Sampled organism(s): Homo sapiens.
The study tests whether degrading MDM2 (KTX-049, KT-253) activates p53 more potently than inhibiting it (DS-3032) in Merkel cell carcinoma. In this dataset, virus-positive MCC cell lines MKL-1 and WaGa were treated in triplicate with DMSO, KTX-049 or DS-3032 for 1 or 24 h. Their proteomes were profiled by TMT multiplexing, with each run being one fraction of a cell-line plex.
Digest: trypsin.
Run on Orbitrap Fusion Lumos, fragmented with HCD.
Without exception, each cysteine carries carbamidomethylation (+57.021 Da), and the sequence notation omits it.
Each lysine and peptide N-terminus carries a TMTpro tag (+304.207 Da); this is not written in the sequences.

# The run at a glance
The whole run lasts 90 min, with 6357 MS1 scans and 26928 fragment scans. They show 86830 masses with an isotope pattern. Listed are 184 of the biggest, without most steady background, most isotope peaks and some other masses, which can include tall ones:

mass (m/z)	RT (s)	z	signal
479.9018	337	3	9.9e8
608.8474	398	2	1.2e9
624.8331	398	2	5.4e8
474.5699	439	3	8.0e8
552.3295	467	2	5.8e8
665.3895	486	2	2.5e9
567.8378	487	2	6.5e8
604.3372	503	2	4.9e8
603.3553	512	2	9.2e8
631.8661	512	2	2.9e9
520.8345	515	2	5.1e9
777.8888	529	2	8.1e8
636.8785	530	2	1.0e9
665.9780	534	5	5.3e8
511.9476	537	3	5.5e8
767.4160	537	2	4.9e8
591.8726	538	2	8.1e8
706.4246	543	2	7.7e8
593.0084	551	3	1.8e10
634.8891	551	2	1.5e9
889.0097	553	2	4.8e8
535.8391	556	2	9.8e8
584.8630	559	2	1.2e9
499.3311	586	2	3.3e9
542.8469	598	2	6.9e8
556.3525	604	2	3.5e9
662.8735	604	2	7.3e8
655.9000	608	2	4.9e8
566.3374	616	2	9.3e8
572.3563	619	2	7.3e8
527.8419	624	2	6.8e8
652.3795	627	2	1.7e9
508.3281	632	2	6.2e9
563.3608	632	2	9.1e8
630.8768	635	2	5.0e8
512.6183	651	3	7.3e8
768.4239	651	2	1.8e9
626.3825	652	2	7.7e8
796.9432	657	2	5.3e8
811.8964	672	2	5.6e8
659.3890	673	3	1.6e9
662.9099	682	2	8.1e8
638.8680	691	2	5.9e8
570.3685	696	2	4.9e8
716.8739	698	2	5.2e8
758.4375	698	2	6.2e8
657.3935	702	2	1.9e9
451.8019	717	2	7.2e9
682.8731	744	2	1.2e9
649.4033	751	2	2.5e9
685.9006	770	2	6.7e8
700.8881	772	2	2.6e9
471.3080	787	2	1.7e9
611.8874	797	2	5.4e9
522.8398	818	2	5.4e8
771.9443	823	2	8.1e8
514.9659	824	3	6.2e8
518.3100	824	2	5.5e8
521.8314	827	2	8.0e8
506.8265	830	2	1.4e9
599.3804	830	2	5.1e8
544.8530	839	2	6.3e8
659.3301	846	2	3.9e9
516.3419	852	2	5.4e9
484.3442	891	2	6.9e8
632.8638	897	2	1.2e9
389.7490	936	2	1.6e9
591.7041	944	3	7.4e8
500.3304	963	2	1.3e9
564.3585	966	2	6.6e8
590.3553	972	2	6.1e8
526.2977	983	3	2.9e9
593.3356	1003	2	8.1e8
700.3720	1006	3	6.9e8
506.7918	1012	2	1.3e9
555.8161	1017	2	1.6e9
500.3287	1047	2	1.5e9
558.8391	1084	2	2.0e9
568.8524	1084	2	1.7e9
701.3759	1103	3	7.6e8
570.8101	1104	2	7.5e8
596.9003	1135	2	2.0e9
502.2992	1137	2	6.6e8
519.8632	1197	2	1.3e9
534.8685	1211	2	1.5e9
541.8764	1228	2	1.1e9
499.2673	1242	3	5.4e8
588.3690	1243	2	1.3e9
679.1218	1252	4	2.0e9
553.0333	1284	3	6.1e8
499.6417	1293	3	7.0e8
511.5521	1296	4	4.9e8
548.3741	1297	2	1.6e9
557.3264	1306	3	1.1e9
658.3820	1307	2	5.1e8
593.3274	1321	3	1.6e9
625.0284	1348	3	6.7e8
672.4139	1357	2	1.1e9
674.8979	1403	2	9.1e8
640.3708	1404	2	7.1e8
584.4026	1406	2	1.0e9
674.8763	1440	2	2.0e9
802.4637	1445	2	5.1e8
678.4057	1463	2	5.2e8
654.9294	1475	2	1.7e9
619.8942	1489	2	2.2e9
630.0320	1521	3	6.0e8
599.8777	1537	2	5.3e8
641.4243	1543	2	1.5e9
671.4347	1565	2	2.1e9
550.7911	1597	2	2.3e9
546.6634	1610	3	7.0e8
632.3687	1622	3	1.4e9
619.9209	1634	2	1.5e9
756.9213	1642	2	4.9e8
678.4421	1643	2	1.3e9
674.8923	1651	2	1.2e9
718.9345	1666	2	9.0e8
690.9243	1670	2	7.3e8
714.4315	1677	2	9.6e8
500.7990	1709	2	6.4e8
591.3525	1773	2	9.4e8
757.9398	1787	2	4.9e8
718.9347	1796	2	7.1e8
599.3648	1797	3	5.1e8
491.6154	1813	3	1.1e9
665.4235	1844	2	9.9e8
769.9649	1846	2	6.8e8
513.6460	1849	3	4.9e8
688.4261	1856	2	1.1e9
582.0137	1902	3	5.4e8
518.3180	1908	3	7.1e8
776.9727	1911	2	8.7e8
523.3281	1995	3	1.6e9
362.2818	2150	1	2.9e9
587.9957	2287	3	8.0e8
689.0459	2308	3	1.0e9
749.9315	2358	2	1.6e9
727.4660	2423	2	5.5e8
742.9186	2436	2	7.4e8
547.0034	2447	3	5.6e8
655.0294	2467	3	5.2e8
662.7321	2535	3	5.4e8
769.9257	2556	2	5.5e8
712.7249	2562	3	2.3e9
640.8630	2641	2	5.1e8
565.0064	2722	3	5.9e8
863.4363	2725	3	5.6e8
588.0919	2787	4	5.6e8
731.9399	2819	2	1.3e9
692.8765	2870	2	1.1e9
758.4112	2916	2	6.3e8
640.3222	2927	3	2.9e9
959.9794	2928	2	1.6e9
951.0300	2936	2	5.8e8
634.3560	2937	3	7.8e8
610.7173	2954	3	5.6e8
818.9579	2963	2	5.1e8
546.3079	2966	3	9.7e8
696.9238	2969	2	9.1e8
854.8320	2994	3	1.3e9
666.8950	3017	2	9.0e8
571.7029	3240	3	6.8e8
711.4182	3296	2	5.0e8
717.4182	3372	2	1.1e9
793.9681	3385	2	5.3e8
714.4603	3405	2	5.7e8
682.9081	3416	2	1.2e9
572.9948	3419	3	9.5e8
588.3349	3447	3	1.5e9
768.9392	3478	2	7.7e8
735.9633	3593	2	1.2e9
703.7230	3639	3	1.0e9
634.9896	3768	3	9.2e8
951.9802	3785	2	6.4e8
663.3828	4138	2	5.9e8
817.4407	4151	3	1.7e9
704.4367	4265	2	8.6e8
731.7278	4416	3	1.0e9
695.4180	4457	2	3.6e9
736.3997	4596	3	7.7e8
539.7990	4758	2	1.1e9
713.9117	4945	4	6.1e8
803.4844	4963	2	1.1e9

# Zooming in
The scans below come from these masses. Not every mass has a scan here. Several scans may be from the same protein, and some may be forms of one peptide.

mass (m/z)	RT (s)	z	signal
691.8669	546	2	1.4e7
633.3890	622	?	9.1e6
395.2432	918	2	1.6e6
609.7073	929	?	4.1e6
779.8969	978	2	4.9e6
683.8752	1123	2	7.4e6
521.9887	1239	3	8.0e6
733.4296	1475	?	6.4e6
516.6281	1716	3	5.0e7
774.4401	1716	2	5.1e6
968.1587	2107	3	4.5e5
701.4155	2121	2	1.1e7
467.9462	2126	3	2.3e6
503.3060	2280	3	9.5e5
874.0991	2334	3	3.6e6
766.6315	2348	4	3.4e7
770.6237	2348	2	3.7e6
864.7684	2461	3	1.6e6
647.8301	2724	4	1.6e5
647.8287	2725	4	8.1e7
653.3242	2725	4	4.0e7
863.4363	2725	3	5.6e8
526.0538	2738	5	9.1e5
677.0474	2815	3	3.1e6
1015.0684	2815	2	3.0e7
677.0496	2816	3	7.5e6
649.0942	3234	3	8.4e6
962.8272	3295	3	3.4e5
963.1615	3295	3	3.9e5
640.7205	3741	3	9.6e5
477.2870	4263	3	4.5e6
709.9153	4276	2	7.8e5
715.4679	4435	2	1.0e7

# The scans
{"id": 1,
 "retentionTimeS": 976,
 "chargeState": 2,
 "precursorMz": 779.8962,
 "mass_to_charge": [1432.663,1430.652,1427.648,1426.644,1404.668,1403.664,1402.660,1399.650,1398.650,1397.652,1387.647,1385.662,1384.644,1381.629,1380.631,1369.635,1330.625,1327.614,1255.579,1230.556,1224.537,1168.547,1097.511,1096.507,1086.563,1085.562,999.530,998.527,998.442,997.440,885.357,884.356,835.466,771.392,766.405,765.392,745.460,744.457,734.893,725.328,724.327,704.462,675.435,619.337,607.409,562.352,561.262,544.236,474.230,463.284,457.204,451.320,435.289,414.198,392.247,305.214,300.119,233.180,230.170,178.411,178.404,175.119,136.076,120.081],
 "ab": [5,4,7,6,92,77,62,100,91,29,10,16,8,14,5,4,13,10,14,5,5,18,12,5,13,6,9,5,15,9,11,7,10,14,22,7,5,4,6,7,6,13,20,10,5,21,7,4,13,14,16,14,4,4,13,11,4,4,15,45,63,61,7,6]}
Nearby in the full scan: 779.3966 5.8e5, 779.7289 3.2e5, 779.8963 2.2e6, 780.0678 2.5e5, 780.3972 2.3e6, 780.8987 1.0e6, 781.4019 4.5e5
Fragment ions: 175.119 = y1, 562.352 = b3, 675.435 = b4, 457.204 = y4-NH3, 463.284 = b2, 392.247 = b1, 474.230 = y4, 305.214 = cleaved tag, 835.466 = b5, 997.440 = y8, 561.262 = y5, 136.076 = imm Y, 884.356 = y7, 1085.562 = b7, 724.327 = y6, 998.527 = b6, 1096.507 = y9, 300.119 = int(PSD), 544.236 = y5-NH3, 435.289 = a2
First choice: SAVLCYSPSDR - 99%
From: Ankyrin repeat and LEM domain-containing protein 2 (ANKLE2, Q86XL3)

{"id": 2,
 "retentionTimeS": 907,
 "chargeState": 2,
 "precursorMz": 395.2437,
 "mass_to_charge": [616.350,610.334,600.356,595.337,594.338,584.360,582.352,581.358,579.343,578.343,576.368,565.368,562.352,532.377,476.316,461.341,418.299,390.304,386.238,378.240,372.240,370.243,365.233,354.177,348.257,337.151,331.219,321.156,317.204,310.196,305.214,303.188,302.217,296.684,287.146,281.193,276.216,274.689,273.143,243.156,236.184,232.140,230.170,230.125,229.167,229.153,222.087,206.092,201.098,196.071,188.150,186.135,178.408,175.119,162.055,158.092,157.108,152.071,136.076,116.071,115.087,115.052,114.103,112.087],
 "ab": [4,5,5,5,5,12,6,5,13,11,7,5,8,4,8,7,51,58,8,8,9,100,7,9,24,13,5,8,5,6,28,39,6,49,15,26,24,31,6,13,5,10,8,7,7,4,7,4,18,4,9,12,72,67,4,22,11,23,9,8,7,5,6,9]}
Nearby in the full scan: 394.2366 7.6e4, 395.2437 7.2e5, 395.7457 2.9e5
Fragment ions: none made
First choice: unknown

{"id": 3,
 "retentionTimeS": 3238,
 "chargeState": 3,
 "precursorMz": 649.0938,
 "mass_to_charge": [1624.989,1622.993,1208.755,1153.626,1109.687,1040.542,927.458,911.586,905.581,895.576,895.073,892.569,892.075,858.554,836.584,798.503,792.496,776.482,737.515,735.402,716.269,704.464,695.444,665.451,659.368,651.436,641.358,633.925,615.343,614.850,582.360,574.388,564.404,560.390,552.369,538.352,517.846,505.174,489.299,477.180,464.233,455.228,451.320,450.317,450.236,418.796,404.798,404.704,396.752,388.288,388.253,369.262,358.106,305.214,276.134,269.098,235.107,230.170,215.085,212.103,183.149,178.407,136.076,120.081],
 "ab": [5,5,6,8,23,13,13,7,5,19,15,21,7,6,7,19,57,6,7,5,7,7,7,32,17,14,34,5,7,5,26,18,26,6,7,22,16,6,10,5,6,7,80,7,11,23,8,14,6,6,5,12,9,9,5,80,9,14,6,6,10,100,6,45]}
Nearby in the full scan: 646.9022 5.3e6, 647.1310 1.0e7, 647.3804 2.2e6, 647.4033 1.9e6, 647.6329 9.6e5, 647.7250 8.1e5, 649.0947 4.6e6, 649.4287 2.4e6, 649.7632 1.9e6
Fragment ions: 451.320 = y1, 120.081 = imm F, 1109.687 = y7, 418.796 = b2²⁺, 538.352 = y2, 798.503 = y4, 574.388 = b5²⁺, 517.846 = b4²⁺, 651.436 = y3, 369.262 = b1²⁺, 305.214 = cleaved tag, 911.586 = y5, 704.464 = b7²⁺, 737.515 = b1, 836.584 = b2, 1208.755 = y8
First choice: KVPTIFLSK - 99%
From: Phosphofurin acidic cluster sorting protein 1 (PACS1, Q6VY07)

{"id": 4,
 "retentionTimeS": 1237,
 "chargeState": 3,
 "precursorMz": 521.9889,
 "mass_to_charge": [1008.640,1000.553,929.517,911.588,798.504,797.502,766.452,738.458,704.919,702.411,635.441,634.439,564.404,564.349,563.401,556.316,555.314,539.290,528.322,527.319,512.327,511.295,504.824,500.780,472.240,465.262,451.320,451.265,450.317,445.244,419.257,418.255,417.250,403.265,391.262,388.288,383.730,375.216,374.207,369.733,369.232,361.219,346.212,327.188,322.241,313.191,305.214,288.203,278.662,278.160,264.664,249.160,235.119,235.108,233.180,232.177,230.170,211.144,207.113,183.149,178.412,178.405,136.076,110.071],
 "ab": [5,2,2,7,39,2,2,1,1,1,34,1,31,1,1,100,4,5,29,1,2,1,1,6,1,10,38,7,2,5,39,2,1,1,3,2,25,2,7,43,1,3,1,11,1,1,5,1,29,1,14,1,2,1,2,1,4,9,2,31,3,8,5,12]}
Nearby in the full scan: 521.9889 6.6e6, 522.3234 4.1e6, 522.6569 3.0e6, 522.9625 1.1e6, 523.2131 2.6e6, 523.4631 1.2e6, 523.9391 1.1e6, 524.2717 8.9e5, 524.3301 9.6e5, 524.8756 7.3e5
Fragment ions: 556.316 = b2, 419.257 = b1, 798.504 = y4, 451.320 = y1, 635.441 = y3, 183.149 = int(PL-CO), 564.404 = y2, 278.662 = b2²⁺, 528.322 = a2, 383.730 = b4²⁺, 110.071 = imm H, 327.188 = b3²⁺, 465.262 = b5²⁺, 211.144 = int(PL), 374.207 = int(PLY), 911.588 = y5, 500.780 = b6²⁺, 136.076 = imm Y, 539.290 = b2-NH3, 305.214 = cleaved tag, 1008.640 = y6, 445.244 = int(PLYA), 391.262 = a1, 207.113 = int(YA-CO), 375.216 = b4-NH3²⁺, 766.452 = b4, 929.517 = b5, 235.119 = int(HP), 1000.553 = b6, 235.108 = int(YA), 738.458 = a4, 504.824 = y6²⁺
First choice: NHPLYALK - 99%
From: DNA repair protein complementing XP-C cells (XPC, Q01831)

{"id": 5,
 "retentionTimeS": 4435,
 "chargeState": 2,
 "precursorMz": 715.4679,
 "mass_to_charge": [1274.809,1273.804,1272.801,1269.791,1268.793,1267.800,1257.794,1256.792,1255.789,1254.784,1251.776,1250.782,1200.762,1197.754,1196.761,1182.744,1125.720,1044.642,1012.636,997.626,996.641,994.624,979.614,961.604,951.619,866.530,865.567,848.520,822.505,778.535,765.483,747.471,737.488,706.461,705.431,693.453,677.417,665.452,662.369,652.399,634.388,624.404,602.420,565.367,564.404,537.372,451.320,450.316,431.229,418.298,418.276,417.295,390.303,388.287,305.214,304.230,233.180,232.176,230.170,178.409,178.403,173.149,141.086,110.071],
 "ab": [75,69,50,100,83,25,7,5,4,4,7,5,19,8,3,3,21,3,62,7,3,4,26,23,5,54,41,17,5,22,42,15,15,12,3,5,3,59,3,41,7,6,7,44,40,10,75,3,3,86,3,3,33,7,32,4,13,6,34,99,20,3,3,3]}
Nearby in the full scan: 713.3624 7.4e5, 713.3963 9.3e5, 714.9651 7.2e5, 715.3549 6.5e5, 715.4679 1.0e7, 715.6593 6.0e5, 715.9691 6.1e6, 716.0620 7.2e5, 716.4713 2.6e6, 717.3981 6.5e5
Fragment ions: 418.298 = b1, 451.320 = y1, 1012.636 = y6, 665.452 = y3, 866.530 = b5, 565.367 = b2, 765.483 = b4, 652.399 = b3, 865.567 = y5, 564.404 = y2, 390.303 = a1, 305.214 = cleaved tag, 979.614 = b6, 961.604 = b6-H2O, 778.535 = y4, 848.520 = b5-H2O, 747.471 = b4-H2O, 737.488 = a4, 706.461 = precursor-H2O²⁺, 537.372 = a2, 634.388 = b3-H2O, 624.404 = a3, 951.619 = a6, 994.624 = y6-H2O
First choice: LFSLTLK - 80%; LFSITLK - 10%; LFSLTIK - 10%
These differ only by I and L, which have the same mass.
From: Phosphofurin acidic cluster sorting protein 1 (PACS1, Q6VY07) (or a close relative)

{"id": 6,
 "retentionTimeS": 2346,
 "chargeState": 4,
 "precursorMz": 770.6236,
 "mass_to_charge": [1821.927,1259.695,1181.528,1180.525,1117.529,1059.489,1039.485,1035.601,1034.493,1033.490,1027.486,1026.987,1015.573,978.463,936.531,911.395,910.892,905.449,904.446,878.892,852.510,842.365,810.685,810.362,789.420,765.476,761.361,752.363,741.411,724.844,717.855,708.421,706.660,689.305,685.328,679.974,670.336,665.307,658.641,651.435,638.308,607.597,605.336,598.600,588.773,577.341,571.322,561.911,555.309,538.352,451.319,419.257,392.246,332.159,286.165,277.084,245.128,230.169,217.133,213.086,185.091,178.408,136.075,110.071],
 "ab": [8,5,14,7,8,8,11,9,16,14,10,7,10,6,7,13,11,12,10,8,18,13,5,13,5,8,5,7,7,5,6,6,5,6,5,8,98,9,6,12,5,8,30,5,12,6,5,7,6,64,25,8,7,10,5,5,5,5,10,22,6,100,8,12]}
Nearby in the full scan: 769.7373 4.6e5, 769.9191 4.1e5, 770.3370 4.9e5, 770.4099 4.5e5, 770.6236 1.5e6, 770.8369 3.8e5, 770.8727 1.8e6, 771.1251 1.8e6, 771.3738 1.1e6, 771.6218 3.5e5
Fragment ions: 670.336 = b3, 538.352 = y2, 451.319 = y1, 852.510 = y5, 911.395 = b13²⁺ iso1, 651.435 = y3, 110.071 = imm H, 910.892 = b13²⁺, 1015.573 = y6, 765.476 = y4, 136.075 = imm Y, 392.246 = b1, 555.309 = b2, 1259.695 = y8
First choice: SYDVPPPPM(+15.99)EPDHPFYSNISK and a calcium ion in place of two protons (+37.947 Da), position not fixed by the fragments - 75%
From: Phosphoglycerate mutase 1 (PGAM1, P18669) (or a close relative), if the peptide is right

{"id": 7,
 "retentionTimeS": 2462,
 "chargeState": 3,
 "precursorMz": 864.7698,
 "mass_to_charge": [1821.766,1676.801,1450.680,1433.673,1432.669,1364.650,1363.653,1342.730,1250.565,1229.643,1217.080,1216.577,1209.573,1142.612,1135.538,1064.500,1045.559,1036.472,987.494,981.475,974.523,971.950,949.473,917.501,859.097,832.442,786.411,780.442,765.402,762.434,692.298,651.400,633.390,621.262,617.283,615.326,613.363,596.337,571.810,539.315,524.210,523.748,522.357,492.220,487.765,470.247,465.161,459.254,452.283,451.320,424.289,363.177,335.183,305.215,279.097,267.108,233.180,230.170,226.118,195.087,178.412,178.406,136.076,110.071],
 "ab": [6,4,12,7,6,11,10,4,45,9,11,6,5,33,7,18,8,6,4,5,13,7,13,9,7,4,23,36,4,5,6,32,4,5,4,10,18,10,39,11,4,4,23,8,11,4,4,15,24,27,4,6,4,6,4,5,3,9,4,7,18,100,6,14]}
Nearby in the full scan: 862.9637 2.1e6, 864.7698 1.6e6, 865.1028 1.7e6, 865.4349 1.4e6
Fragment ions: 1250.565 = b8, 571.810 = y8²⁺, 780.442 = y4, 1142.612 = y8, 651.400 = y3, 451.320 = y1, 452.283 = b1, 522.357 = y2, 786.411 = b4, 1064.500 = b6, 459.254 = y5²⁺, 110.071 = imm H, 974.523 = y6, 949.473 = b5, 1450.680 = b10, 487.765 = y6²⁺, 1364.650 = b9 iso1, 539.315 = b2, 1363.653 = b9, 596.337 = b3, 615.326 = y9²⁺, 917.501 = y5, 1229.643 = y9, 1045.559 = y7, 492.220 = int(PAGHE), 859.097 = precursor-NH3³⁺, 195.087 = int(GH), 1135.538 = b7, 1433.673 = b10-H2O iso1, 1432.669 = b10-H2O, 363.177 = int(PAGH), 305.215 = cleaved tag, 136.076 = imm Y, 762.434 = y4-H2O, 267.108 = int(HE), 621.262 = int(PAGHEE), 279.097 = int(YD), 633.390 = y3-H2O, 1342.730 = y10, 465.161 = int(YDAD), 226.118 = int(PAG), 424.289 = a1
First choice: FSGW(+3.99)YDADLSPAGHEEAK - 90%
From: Phosphoglycerate mutase 1 (PGAM1, P18669)

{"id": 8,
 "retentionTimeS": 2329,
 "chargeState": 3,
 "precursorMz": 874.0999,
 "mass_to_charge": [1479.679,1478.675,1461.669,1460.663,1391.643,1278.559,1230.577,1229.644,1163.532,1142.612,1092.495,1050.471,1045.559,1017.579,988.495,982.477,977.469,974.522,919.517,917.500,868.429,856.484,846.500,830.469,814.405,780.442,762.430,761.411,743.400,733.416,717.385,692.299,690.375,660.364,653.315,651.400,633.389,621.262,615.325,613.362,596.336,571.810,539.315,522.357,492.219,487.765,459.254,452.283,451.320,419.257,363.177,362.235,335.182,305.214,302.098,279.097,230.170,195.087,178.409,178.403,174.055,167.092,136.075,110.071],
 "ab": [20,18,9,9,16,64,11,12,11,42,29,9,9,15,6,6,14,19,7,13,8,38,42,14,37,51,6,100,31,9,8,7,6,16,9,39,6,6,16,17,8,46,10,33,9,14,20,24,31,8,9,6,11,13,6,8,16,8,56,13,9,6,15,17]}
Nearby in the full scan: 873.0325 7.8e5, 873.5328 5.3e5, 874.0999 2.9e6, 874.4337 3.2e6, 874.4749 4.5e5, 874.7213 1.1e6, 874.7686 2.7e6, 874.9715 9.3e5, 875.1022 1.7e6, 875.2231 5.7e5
Compared with scan 7, this peptide measures about 27.99 Da heavier. Shared peaks include that scan's y5²⁺, y6, y6²⁺, y7, y8, y8²⁺, y9 and y9²⁺. Moved by the same mass: that scan's b4 to 814.405, b5 to 977.469, b6 to 1092.495, b7 to 1163.532, b8 to 1278.559.
Fragment ions: 1278.559 = b8, 780.442 = y4, 571.810 = y8²⁺, 1142.612 = y8, 651.400 = y3, 814.405 = b4, 522.357 = y2, 451.320 = y1, 1092.495 = b6, 452.283 = b1, 459.254 = y5²⁺, 1479.679 = b10 iso1, 974.522 = y6, 1478.675 = b10, 110.071 = imm H, 615.325 = y9²⁺, 1391.643 = b9, 136.075 = imm Y, 487.765 = y6²⁺, 977.469 = b5, 917.500 = y5, 305.214 = cleaved tag, 1229.644 = y9, 1163.532 = b7, 539.315 = b2, 1461.669 = b10-H2O iso1, 1460.663 = b10-H2O, 1045.559 = y7, 363.177 = int(PAGH), 492.219 = int(PAGHE), 596.336 = b3, 868.429 = precursor-NH3³⁺, 279.097 = int(YD), 195.087 = int(GH), 762.430 = y4-H2O, 633.389 = y3-H2O, 167.092 = int(GH-CO), 302.098 = int(DAD), 621.262 = int(PAGHEE)
First choice: FSGW(+31.99)YDADLSPAGHEEAK - 90%
From: Phosphoglycerate mutase 1 (PGAM1, P18669)

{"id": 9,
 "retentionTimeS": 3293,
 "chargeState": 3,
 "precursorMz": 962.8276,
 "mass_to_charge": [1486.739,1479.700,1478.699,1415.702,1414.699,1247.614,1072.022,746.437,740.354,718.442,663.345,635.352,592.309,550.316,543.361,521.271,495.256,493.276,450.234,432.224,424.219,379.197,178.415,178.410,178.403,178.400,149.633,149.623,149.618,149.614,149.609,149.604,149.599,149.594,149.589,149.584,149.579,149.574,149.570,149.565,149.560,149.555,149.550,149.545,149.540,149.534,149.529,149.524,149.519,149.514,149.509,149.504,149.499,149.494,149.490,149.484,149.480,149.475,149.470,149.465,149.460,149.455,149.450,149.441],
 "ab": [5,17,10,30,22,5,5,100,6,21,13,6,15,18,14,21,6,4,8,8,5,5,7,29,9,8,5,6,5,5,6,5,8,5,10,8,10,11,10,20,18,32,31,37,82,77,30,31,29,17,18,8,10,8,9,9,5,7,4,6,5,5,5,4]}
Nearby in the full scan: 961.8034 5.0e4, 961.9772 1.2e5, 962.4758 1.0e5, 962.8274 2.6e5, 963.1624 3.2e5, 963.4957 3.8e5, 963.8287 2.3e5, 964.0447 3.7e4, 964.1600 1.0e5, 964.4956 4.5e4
Fragment ions: 746.437 = b5, 1415.702 = y14-CH4SO iso1, 1414.699 = y14-CH4SO, 718.442 = a5, 550.316 = b3, 1479.700 = y14 iso1, 543.361 = y5, 1478.699 = y14
First choice: SGTPVPPPSAAAAPASGEM(+15.99)TMDALLAR - 30%; SGTPVPPPSAAAAPASGEMTM(+15.99)DALLAR - 25%
Same sequence; the site is what is uncertain.
From: Ankyrin repeat and LEM domain-containing protein 2 (ANKLE2, Q86XL3), if the peptide is right

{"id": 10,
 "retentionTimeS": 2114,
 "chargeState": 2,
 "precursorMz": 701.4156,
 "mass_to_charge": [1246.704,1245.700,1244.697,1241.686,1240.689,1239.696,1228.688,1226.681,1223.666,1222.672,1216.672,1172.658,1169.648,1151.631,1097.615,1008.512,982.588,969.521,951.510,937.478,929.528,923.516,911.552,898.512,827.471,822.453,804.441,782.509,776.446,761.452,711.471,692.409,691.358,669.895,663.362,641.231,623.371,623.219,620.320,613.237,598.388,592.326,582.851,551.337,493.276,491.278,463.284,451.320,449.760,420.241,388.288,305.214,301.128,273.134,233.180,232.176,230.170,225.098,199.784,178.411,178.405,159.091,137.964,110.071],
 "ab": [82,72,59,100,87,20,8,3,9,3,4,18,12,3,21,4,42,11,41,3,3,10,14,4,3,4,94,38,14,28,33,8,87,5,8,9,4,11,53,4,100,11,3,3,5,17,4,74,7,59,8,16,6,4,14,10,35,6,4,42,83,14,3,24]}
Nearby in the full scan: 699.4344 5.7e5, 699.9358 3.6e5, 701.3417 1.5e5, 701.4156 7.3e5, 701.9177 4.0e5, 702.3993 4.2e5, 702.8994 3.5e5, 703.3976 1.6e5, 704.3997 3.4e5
Fragment ions: 598.388 = y2, 804.441 = b5, 691.358 = b4, 451.320 = y1, 420.241 = b1, 620.320 = b3, 982.588 = y6, 951.510 = b6, 782.509 = y4, 711.471 = y3, 491.278 = b2, 305.214 = cleaved tag, 911.552 = y5, 776.446 = a5, 592.326 = a3, 923.516 = a6, 692.409 = precursor-H2O²⁺, 663.362 = a4, 463.284 = a2
First choice: DAEALFK - 99%
From: Caspase-7 (CASP7, P55210)

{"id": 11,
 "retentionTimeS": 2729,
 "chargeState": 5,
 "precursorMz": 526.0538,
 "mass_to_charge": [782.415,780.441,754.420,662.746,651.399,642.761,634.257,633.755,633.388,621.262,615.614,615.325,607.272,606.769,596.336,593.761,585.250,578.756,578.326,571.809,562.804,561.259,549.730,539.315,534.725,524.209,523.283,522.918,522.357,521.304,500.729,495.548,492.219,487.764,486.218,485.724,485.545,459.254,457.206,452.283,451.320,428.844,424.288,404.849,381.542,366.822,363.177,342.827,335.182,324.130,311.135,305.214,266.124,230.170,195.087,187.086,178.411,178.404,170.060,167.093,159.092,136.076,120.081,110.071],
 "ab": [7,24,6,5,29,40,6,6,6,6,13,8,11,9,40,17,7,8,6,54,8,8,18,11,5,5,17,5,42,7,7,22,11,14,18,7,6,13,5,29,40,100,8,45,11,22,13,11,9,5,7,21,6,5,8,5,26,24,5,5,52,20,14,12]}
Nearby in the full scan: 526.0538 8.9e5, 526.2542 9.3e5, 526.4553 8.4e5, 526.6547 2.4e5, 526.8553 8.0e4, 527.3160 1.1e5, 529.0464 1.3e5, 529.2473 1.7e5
Relative to scan 8, this peptide measures about 5.95 Da heavier. Recurring here: scan 8's y1, y2, y3, y4, y5²⁺, y6²⁺, y8²⁺ and y9²⁺.
Fragment ions: 571.809 = y8²⁺, 159.092 = imm W, 522.357 = y2, 451.320 = y1, 596.336 = b3, 452.283 = b1, 651.399 = y3, 780.441 = y4, 305.214 = cleaved tag, 136.076 = imm Y, 523.283 = y7²⁺, 120.081 = imm F, 487.764 = y6²⁺, 615.614 = y14³⁺, 363.177 = int(PAGH), 459.254 = y5²⁺, 110.071 = imm H, 492.219 = int(PAGHE), 381.542 = y8³⁺, 539.315 = b2, 615.325 = y9²⁺, 424.288 = a1, 562.804 = y8-H2O²⁺, 195.087 = int(GH), 561.259 = y13³⁺, 782.415 = b4, 521.304 = b2-H2O, 633.388 = y3-H2O, 578.326 = b3-H2O, 621.262 = int(PAGHEE), 266.124 = int(AGH), 754.420 = a4, 167.093 = int(GH-CO), 522.918 = y12³⁺, 324.130 = int(GHE)
First choice: FSGWYDADLSPAGHEEAK with a calcium ion in place of two protons (+37.947 Da) (unlocalised) - 90%
From: Phosphoglycerate mutase 1 (PGAM1, P18669)

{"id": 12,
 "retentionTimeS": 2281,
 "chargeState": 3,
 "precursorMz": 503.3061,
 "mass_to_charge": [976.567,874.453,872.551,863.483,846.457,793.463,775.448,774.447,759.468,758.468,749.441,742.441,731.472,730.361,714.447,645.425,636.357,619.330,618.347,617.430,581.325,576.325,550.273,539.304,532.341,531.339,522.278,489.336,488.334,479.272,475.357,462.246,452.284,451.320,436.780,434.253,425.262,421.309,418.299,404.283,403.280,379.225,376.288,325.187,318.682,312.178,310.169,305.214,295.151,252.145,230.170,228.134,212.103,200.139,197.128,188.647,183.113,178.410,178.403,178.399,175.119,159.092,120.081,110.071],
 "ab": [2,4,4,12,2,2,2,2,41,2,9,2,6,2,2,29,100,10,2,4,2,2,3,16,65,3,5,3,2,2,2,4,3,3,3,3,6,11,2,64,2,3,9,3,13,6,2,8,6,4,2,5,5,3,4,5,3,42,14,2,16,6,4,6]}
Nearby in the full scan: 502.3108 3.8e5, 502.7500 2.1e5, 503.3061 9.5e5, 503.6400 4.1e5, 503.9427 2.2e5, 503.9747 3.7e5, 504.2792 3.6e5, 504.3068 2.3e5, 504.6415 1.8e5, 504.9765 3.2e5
Fragment ions: 636.357 = y5, 532.341 = b2, 404.283 = b1, 759.468 = b4, 645.425 = b3, 539.304 = y4, 175.119 = y1, 318.682 = y5²⁺, 863.483 = y7, 619.330 = y5-NH3, 749.441 = y6, 376.288 = a1, 305.214 = cleaved tag, 731.472 = a4, 312.178 = y2, 295.151 = y2-NH3, 425.262 = y3, 110.071 = imm H, 228.134 = int(LN), 212.103 = int(PN), 522.278 = y4-NH3, 617.430 = a3, 462.246 = int(PNLH), 872.551 = b5, 325.187 = int(NLP), 200.139 = int(LN-CO), 976.567 = y8, 846.457 = y7-NH3, 310.169 = y5-NH3²⁺, 742.441 = b4-NH3
First choice: VQLNLPNLHR - 99%
From: DNA repair protein complementing XP-C cells (XPC, Q01831)

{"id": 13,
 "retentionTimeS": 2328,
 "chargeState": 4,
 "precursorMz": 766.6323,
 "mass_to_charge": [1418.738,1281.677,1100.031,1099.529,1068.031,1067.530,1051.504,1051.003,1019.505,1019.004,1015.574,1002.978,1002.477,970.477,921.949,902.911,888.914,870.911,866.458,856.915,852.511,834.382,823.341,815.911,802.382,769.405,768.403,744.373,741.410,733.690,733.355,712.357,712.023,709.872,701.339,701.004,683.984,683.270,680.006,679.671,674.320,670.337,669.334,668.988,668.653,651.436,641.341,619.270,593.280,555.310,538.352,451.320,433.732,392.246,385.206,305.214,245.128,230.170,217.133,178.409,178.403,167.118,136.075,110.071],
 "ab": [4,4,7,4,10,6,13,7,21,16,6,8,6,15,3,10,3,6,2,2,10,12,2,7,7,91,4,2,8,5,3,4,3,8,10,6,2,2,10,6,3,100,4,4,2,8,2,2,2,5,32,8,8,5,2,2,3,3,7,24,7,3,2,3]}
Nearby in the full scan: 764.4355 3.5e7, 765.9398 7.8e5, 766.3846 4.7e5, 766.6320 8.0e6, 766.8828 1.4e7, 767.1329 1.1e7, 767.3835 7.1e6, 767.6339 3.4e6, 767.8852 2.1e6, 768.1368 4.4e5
Fragment ions: none made
First choice: no peptide assigned

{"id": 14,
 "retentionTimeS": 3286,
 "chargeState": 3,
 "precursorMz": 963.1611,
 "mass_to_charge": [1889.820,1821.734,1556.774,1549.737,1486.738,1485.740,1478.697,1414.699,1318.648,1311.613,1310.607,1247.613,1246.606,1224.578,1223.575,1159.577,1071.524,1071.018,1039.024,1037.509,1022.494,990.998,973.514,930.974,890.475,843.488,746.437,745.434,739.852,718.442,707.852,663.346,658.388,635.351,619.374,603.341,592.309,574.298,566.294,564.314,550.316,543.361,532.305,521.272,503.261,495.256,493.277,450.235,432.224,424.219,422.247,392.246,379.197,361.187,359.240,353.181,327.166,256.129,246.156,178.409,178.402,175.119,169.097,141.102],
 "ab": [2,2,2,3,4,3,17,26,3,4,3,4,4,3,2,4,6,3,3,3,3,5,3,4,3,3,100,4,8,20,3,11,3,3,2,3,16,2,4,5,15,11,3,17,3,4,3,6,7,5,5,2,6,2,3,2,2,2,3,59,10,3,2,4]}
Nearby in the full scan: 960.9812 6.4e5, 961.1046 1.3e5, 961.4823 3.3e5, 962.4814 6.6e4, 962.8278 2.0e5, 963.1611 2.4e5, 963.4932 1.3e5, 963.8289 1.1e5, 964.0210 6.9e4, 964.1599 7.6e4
Fragment ions: 746.437 = b5, 1414.699 = y14-CH4SO, 718.442 = a5, 521.272 = int(PPPSAA), 1478.697 = y14, 550.316 = b3, 543.361 = y5, 739.852 = y14²⁺, 1071.524 = y22²⁺ iso1, 450.235 = int(PPPSA), 379.197 = int(PPPS), 424.219 = int(PPSAA), 1311.613 = y12 iso1, 1247.613 = y12-CH4SO iso1, 495.256 = int(PPSAAA), 1486.738 = y15-CH4SO iso1, 1246.606 = y12-CH4SO, 1159.577 = y11-CH4SO, 532.305 = b3-H2O, 658.388 = y6, 359.240 = y3, 1310.607 = y12, 1071.018 = y22²⁺, 890.475 = y8, 707.852 = y14-CH4SO²⁺, 246.156 = y2, 973.514 = y9-CH4SO, 1224.578 = y11 iso1, 843.488 = b6, 1039.024 = y22-CH4SO²⁺, 1549.737 = y15, 1485.740 = y15-CH4SO, 1022.494 = y21²⁺, 175.119 = y1, 1037.509 = y9, 1223.575 = y11, 1556.774 = y16-CH4SO, 392.246 = b1, 327.166 = int(PSAA), 353.181 = int(PPSA), 256.129 = int(GTP)
First choice: SGTPVPPPSAAAAPASGEM(+15.99)TMDALLAR as its M+1 isotope - 90%; SGTPVPPPSAAAAPASGEMTM(+15.99)DALLAR as its M+1 isotope - 5%
Same sequence; the site is what is uncertain.
From: Ankyrin repeat and LEM domain-containing protein 2 (ANKLE2, Q86XL3)

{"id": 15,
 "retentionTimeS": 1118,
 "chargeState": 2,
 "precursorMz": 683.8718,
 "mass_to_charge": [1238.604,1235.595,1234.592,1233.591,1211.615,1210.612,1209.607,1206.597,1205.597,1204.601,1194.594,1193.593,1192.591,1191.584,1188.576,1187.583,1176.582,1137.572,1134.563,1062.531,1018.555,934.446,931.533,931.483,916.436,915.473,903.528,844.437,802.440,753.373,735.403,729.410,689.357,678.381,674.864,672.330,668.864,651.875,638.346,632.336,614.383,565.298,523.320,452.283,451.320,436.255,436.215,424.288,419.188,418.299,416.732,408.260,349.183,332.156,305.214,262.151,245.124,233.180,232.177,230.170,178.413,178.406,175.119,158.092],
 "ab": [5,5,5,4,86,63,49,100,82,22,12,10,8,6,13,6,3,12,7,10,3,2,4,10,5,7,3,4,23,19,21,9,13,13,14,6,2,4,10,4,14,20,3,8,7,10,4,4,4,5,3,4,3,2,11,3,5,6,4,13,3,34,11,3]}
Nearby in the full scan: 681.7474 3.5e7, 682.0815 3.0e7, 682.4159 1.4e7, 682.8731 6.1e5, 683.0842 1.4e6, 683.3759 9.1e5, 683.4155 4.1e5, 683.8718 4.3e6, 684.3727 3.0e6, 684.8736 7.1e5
Fragment ions: 802.440 = y8, 735.403 = b4, 565.298 = b2, 674.864 = precursor-H2O²⁺, 689.357 = y7, 678.381 = b3, 305.214 = cleaved tag, 175.119 = y1, 931.483 = y9, 436.255 = b1, 672.330 = y7-NH3, 245.124 = y2-NH3, 436.215 = y4, 419.188 = y4-NH3, 632.336 = y6, 408.260 = a1, 158.092 = y1-NH3, 1018.555 = b7, 349.183 = y3, 262.151 = y2, 332.156 = y3-NH3
First choice: MEIGPVSSSR - 99%
From: Elongator complex protein 4 (ELP4, Q96EB1)

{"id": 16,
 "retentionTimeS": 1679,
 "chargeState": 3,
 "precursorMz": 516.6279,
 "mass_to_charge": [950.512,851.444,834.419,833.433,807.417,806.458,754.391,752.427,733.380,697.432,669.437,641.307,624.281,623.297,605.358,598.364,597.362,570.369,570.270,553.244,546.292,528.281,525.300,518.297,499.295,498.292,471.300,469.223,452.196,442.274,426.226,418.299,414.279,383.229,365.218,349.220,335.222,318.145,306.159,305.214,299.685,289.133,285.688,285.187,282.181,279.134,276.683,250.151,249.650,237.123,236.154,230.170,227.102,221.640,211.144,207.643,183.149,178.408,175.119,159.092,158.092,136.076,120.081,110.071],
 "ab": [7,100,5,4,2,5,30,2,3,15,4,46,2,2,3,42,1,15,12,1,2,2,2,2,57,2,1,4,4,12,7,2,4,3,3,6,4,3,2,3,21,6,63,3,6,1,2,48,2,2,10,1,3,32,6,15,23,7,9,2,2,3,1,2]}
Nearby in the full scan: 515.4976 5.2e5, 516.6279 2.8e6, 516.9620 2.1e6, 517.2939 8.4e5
Fragment ions: 851.444 = y7, 499.295 = b2, 250.151 = b2²⁺, 641.307 = y5, 598.364 = b3, 221.640 = b1²⁺, 754.391 = y6, 183.149 = int(PL-CO), 299.685 = b3²⁺, 697.432 = b4, 570.369 = a3, 442.274 = b1, 570.270 = y4, 175.119 = y1, 950.512 = y8, 426.226 = y7²⁺, 289.133 = y2-NH3, 349.220 = b4²⁺, 282.181 = int(PLA), 211.144 = int(PL), 834.419 = y7-NH3, 469.223 = y3, 833.433 = y7-H2O, 452.196 = y3-NH3, 414.279 = a1, 669.437 = a4, 136.076 = imm Y, 383.229 = int(PLAT), 305.214 = cleaved tag, 306.159 = y2, 546.292 = int(PLATY), 623.297 = y5-H2O, 110.071 = imm H, 158.092 = y1-NH3, 624.281 = y5-NH3, 553.244 = y4-NH3, 471.300 = a2
First choice: HGVVPLATYMR - 99%
From: Large ribosomal subunit protein eL21 (RPL21, P46778)

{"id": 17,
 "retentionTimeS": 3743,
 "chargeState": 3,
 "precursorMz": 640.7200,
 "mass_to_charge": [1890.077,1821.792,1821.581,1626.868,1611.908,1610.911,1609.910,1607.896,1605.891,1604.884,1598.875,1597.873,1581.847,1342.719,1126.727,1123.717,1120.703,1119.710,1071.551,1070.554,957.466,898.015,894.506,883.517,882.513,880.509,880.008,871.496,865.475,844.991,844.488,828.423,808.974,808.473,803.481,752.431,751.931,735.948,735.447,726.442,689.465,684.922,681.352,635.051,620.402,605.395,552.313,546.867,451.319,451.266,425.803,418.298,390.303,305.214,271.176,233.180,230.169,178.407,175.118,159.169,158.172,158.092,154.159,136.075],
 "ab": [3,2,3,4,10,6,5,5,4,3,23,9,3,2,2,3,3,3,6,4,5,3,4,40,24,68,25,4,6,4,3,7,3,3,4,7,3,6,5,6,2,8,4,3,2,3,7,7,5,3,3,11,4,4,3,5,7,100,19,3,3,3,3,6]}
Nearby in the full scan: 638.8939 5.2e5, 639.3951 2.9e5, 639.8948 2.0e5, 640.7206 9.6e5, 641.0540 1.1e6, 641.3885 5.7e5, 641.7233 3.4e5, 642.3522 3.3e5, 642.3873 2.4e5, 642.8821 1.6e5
Fragment ions: 175.118 = y1, 418.298 = b1, 684.922 = b6²⁺, 546.867 = b4²⁺, 828.423 = y6, 552.313 = y4, 735.948 = b7²⁺ iso1, 726.442 = b7-H2O²⁺, 136.075 = imm Y, 957.466 = y7, 735.447 = b7²⁺, 305.214 = cleaved tag, 390.303 = a1, 1070.554 = y8, 681.352 = y5, 271.176 = y2-NH3, 158.092 = y1-NH3, 808.974 = b8-NH3²⁺ iso1, 451.266 = y3, 635.051 = precursor-NH3³⁺, 808.473 = b8-NH3²⁺, 751.931 = y9²⁺, 425.803 = b2²⁺, 620.402 = b5²⁺
First choice: IKLEFETYLR - 99%
From: DNA repair protein complementing XP-C cells (XPC, Q01831)

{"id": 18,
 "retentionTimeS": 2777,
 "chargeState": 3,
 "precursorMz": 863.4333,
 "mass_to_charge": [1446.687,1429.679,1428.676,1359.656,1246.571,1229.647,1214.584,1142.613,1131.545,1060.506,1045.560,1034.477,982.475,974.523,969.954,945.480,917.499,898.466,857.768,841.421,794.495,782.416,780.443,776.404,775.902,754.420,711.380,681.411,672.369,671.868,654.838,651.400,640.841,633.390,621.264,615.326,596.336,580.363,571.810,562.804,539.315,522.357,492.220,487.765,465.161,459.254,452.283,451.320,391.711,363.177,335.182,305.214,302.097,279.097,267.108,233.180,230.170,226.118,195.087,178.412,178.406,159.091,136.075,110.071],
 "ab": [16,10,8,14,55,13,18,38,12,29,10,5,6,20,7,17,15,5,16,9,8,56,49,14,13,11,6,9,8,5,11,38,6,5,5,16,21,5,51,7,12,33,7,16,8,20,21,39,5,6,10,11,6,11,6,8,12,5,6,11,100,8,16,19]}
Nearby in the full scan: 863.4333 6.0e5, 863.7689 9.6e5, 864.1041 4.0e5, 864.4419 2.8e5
Compared with scan 7, this peptide measures about 4.01 Da lighter. Shared peaks include scan 7's y5²⁺, y6, y6²⁺, y7, y8, y8²⁺, y9 and y9²⁺. Moved by the same mass: that scan's b4 to 782.416, b5 to 945.480, b6 to 1060.506, b7 to 1131.545, b8 to 1246.571.
Fragment ions: 782.416 = b4, 1246.571 = b8, 571.810 = y8²⁺, 780.443 = y4, 451.320 = y1, 1142.613 = y8, 651.400 = y3, 522.357 = y2, 1060.506 = b6, 596.336 = b3, 452.283 = b1, 974.523 = y6, 459.254 = y5²⁺, 110.071 = imm H, 945.480 = b5, 487.765 = y6²⁺, 136.075 = imm Y, 615.326 = y9²⁺, 1446.687 = b10, 857.768 = precursor-NH3³⁺, 917.499 = y5, 1359.656 = b9, 1229.647 = y9, 539.315 = b2, 1131.545 = b7, 754.420 = a4, 305.214 = cleaved tag, 279.097 = int(YD), 1045.560 = y7, 1429.679 = b10-H2O iso1, 1428.676 = b10-H2O, 465.161 = int(YDAD), 672.369 = y10²⁺ iso1, 159.091 = imm W, 492.220 = int(PAGHE), 562.804 = y8-H2O²⁺, 195.087 = int(GH), 267.108 = int(HE), 302.097 = int(DAD), 363.177 = int(PAGH), 671.868 = y10²⁺, 621.264 = int(PAGHEE), 226.118 = int(PAG), 633.390 = y3-H2O
First choice: FSGWYDADLSPAGHEEAK - 99%
From: Phosphoglycerate mutase 1 (PGAM1, P18669)

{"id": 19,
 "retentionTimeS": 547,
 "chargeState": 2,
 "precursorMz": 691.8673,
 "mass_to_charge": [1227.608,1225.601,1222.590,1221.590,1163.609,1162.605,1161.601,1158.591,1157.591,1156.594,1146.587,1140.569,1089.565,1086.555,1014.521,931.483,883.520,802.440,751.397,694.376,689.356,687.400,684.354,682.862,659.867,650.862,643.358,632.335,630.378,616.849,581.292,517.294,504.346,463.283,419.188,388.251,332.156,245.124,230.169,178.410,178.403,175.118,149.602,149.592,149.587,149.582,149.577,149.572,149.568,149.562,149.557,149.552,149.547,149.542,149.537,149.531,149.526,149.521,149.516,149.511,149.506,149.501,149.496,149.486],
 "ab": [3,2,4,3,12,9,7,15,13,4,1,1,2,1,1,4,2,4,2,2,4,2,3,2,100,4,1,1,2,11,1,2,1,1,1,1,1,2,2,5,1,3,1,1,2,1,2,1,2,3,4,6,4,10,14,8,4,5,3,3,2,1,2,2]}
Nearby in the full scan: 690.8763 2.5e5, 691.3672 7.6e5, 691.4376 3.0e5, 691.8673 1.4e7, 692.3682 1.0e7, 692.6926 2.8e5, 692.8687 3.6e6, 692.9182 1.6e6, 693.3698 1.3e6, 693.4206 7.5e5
Against scan 15, the neutral mass is about 15.99 Da heavier. Recurring here: that scan's y1, y6, y7, y8 and y9. Moved by the same mass: that scan's b2 to 581.292, b3 to 694.376, b4 to 751.397.
Fragment ions: 659.867 = precursor-CH4SO²⁺, 689.356 = y7, 802.440 = y8, 931.483 = y9, 175.118 = y1, 687.400 = b4-CH4SO, 517.294 = b2-CH4SO, 630.378 = b3-CH4SO, 682.862 = precursor-H2O²⁺, 883.520 = b6-CH4SO, 245.124 = y2-NH3, 694.376 = b3, 751.397 = b4, 419.188 = y4-NH3, 581.292 = b2, 632.335 = y6, 332.156 = y3-NH3
First choice: M(+15.99)EIGPVSSSR - 90%
From: Elongator complex protein 4 (ELP4, Q96EB1)

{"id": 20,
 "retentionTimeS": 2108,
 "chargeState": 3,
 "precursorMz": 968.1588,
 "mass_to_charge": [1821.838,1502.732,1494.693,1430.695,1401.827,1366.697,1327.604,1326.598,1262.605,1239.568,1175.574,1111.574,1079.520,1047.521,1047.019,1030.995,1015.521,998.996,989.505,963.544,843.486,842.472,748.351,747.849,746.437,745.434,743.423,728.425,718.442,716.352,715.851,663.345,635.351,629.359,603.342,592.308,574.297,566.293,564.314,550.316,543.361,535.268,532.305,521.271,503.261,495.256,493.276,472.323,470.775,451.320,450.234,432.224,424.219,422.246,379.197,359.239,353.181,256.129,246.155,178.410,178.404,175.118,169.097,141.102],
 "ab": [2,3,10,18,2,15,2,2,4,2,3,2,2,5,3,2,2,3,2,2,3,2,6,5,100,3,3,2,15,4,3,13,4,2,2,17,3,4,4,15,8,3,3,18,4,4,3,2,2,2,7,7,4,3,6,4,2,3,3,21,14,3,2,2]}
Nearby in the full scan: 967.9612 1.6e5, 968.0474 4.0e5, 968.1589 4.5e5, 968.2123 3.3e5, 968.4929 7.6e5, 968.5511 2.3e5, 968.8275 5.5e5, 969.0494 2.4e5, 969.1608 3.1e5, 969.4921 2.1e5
Fragment ions: 746.437 = b5, 1430.695 = y14-CH4SO, 521.271 = int(PPPSAA), 718.442 = a5, 550.316 = b3, 1494.693 = y14, 543.361 = y5, 450.234 = int(PPPSA), 379.197 = int(PPPS), 748.351 = y14²⁺ iso1, 747.849 = y14²⁺, 424.219 = int(PPSAA), 359.239 = y3, 495.256 = int(PPSAAA), 716.352 = y14-CH4SO²⁺ iso1, 1262.605 = y12-CH4SO, 532.305 = b3-H2O, 246.155 = y2, 843.486 = b6, 175.118 = y1, 715.851 = y14-CH4SO²⁺, 256.129 = int(GTP), 1175.574 = y11-CH4SO, 629.359 = b4-H2O, 989.505 = y9-CH4SO, 472.323 = y4, 728.425 = b5-H2O, 1327.604 = y12 iso1, 842.472 = y8-CH4SO, 353.181 = int(PPSA), 1239.568 = y11, 1326.598 = y12
First choice: SGTPVPPPSAAAAPASGEM(+15.99)TM(+15.99)DALLAR - 90%
From: Ankyrin repeat and LEM domain-containing protein 2 (ANKLE2, Q86XL3)

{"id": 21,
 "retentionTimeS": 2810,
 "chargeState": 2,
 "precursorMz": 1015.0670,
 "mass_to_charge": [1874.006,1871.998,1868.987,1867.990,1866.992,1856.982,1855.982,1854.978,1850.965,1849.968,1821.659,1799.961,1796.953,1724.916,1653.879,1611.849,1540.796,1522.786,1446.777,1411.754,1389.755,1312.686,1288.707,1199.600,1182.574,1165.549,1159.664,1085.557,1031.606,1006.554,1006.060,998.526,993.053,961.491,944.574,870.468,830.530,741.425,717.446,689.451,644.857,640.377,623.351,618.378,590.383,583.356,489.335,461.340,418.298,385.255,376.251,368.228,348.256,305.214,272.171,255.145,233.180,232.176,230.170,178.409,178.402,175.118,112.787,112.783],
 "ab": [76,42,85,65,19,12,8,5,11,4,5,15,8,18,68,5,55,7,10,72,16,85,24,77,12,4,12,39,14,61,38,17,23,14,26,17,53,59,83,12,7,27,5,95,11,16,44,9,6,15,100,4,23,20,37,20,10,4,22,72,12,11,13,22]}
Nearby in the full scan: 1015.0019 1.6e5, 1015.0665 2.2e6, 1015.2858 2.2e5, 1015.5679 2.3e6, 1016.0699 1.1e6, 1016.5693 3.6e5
Fragment ions: 376.251 = b1, 618.378 = b3, 1312.686 = y12, 717.446 = b4, 1199.600 = y11, 1411.754 = y13, 1653.879 = y15, 1006.554 = precursor-NH3²⁺, 741.425 = y7, 1540.796 = y14, 830.530 = b5, 489.335 = b2, 1085.557 = y10, 1006.060 = precursor-H2O²⁺, 272.171 = y2, 640.377 = y6, 944.574 = b6, 1288.707 = b9, 348.256 = a1, 305.214 = cleaved tag, 255.145 = y2-NH3, 870.468 = y8, 998.526 = y9, 583.356 = y5, 1389.755 = b10, 385.255 = y3, 1031.606 = b7, 1159.664 = b8, 689.451 = a4, 1182.574 = y11-NH3, 590.383 = a3, 175.118 = y1, 1446.777 = b11, 461.340 = a2, 1522.786 = y14-H2O, 623.351 = y6-NH3, 368.228 = y3-NH3
First choice: ALEVLNSQETGPTLPR - 99%
From: Protein enabled homolog (ENAH, Q8N8S7)

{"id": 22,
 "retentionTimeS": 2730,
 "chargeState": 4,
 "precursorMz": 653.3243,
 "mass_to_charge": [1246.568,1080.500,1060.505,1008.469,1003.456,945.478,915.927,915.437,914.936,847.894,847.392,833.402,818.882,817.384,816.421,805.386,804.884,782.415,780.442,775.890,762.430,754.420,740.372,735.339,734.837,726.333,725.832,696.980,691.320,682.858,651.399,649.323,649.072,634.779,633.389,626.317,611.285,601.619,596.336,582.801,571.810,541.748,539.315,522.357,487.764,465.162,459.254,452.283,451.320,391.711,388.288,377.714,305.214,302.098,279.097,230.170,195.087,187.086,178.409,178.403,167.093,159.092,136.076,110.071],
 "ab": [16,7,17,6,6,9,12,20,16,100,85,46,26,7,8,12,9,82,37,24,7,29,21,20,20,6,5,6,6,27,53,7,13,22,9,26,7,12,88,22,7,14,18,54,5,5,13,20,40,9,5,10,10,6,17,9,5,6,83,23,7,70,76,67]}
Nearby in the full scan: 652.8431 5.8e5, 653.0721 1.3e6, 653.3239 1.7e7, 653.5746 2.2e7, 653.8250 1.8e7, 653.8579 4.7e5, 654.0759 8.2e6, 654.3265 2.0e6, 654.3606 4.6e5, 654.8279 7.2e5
Fragment ions: none made
First choice: no confident match

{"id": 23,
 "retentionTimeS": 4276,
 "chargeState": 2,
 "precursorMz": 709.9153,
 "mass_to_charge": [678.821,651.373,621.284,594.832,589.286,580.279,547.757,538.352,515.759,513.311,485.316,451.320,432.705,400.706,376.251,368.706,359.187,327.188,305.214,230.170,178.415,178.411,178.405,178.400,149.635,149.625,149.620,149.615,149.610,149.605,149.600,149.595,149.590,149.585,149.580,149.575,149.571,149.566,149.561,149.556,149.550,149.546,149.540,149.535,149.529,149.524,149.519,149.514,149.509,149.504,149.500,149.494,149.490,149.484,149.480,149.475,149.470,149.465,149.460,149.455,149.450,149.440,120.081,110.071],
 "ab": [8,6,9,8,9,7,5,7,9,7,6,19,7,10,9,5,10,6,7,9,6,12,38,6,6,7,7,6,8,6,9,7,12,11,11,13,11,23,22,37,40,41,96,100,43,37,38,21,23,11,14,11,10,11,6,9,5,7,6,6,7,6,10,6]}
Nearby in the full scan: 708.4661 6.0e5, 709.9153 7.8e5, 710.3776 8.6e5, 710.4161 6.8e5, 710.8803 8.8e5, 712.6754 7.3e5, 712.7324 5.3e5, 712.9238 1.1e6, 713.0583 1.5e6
Fragment ions: none made
First choice: unassigned

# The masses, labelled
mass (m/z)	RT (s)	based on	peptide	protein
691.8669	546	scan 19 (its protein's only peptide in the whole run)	M(+15.99)EIGPVSSSR	ELP4 (rests on one peptide)
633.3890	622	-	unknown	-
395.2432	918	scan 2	unknown	-
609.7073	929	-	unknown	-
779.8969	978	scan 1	SAVLCYSPSDR	ANKLE2
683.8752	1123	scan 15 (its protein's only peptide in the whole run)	MEIGPVSSSR	ELP4 (rests on one peptide)
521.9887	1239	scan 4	NHPLYALK	XPC
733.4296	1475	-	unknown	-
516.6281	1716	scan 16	HGVVPLATYMR	RPL21
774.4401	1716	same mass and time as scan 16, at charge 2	HGVVPLATYMR	RPL21
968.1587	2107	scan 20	SGTPVPPPSAAAAPASGEM(+15.99)TM(+15.99)DALLAR	ANKLE2
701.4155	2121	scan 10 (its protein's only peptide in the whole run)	DAEALFK	CASP7 (rests on one peptide)
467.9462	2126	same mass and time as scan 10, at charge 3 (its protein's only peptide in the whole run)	DAEALFK	CASP7 (rests on one peptide)
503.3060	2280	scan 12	VQLNLPNLHR	XPC
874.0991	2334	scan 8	FSGW(+31.99)YDADLSPAGHEEAK	PGAM1
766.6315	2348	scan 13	unknown	-
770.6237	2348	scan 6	SYDVPPPPM(+15.99)EPDHPFYSNISK plus a calcium ion in place of two protons (+37.947 Da), site not determined (uncertain)	PGAM1 (or a close relative), if the peptide is right
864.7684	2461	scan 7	FSGW(+3.99)YDADLSPAGHEEAK	PGAM1
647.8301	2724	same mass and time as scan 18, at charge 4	FSGWYDADLSPAGHEEAK	PGAM1
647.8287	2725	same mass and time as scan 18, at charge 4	FSGWYDADLSPAGHEEAK	PGAM1
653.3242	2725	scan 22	unknown	-
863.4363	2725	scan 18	FSGWYDADLSPAGHEEAK	PGAM1
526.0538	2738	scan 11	FSGWYDADLSPAGHEEAK with a calcium ion in place of two protons (+37.947 Da) (unlocalised)	PGAM1
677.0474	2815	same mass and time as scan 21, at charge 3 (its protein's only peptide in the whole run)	ALEVLNSQETGPTLPR	ENAH (rests on one peptide)
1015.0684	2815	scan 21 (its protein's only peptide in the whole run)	ALEVLNSQETGPTLPR	ENAH (rests on one peptide)
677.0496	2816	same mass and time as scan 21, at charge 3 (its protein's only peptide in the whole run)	ALEVLNSQETGPTLPR	ENAH (rests on one peptide)
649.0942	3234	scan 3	KVPTIFLSK	PACS1
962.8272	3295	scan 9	SGTPVPPPSAAAAPASGEM(+15.99)TMDALLAR (only a guess)	ANKLE2, if the peptide is right
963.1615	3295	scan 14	SGTPVPPPSAAAAPASGEM(+15.99)TMDALLAR as its M+1 isotope (site uncertain)	ANKLE2
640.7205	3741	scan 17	IKLEFETYLR	XPC
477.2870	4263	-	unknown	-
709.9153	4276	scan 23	unknown	-
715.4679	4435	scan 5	LFSLTLK (I or L uncertain)	PACS1 (or a close relative)

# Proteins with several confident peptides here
- Scans 1, 14 and 20: 2 peptides of Ankyrin repeat and LEM domain-containing protein 2 (ANKLE2, Q86XL3). These scans cover residues 45-71 and 860-870 of its 938 residues. Scan 9 may belong here too.
- Scans 3 and 5: 2 peptides of Phosphofurin acidic cluster sorting protein 1 (PACS1, Q6VY07). These scans cover residues 120-126 and 885-893 of its 963 residues. 1 of the peptides could also come from a close relative.
- Scans 4, 12 and 17: 3 peptides of DNA repair protein complementing XP-C cells (XPC, Q01831). These scans cover residues 182-191, 643-650 and 772-781 of its 940 residues.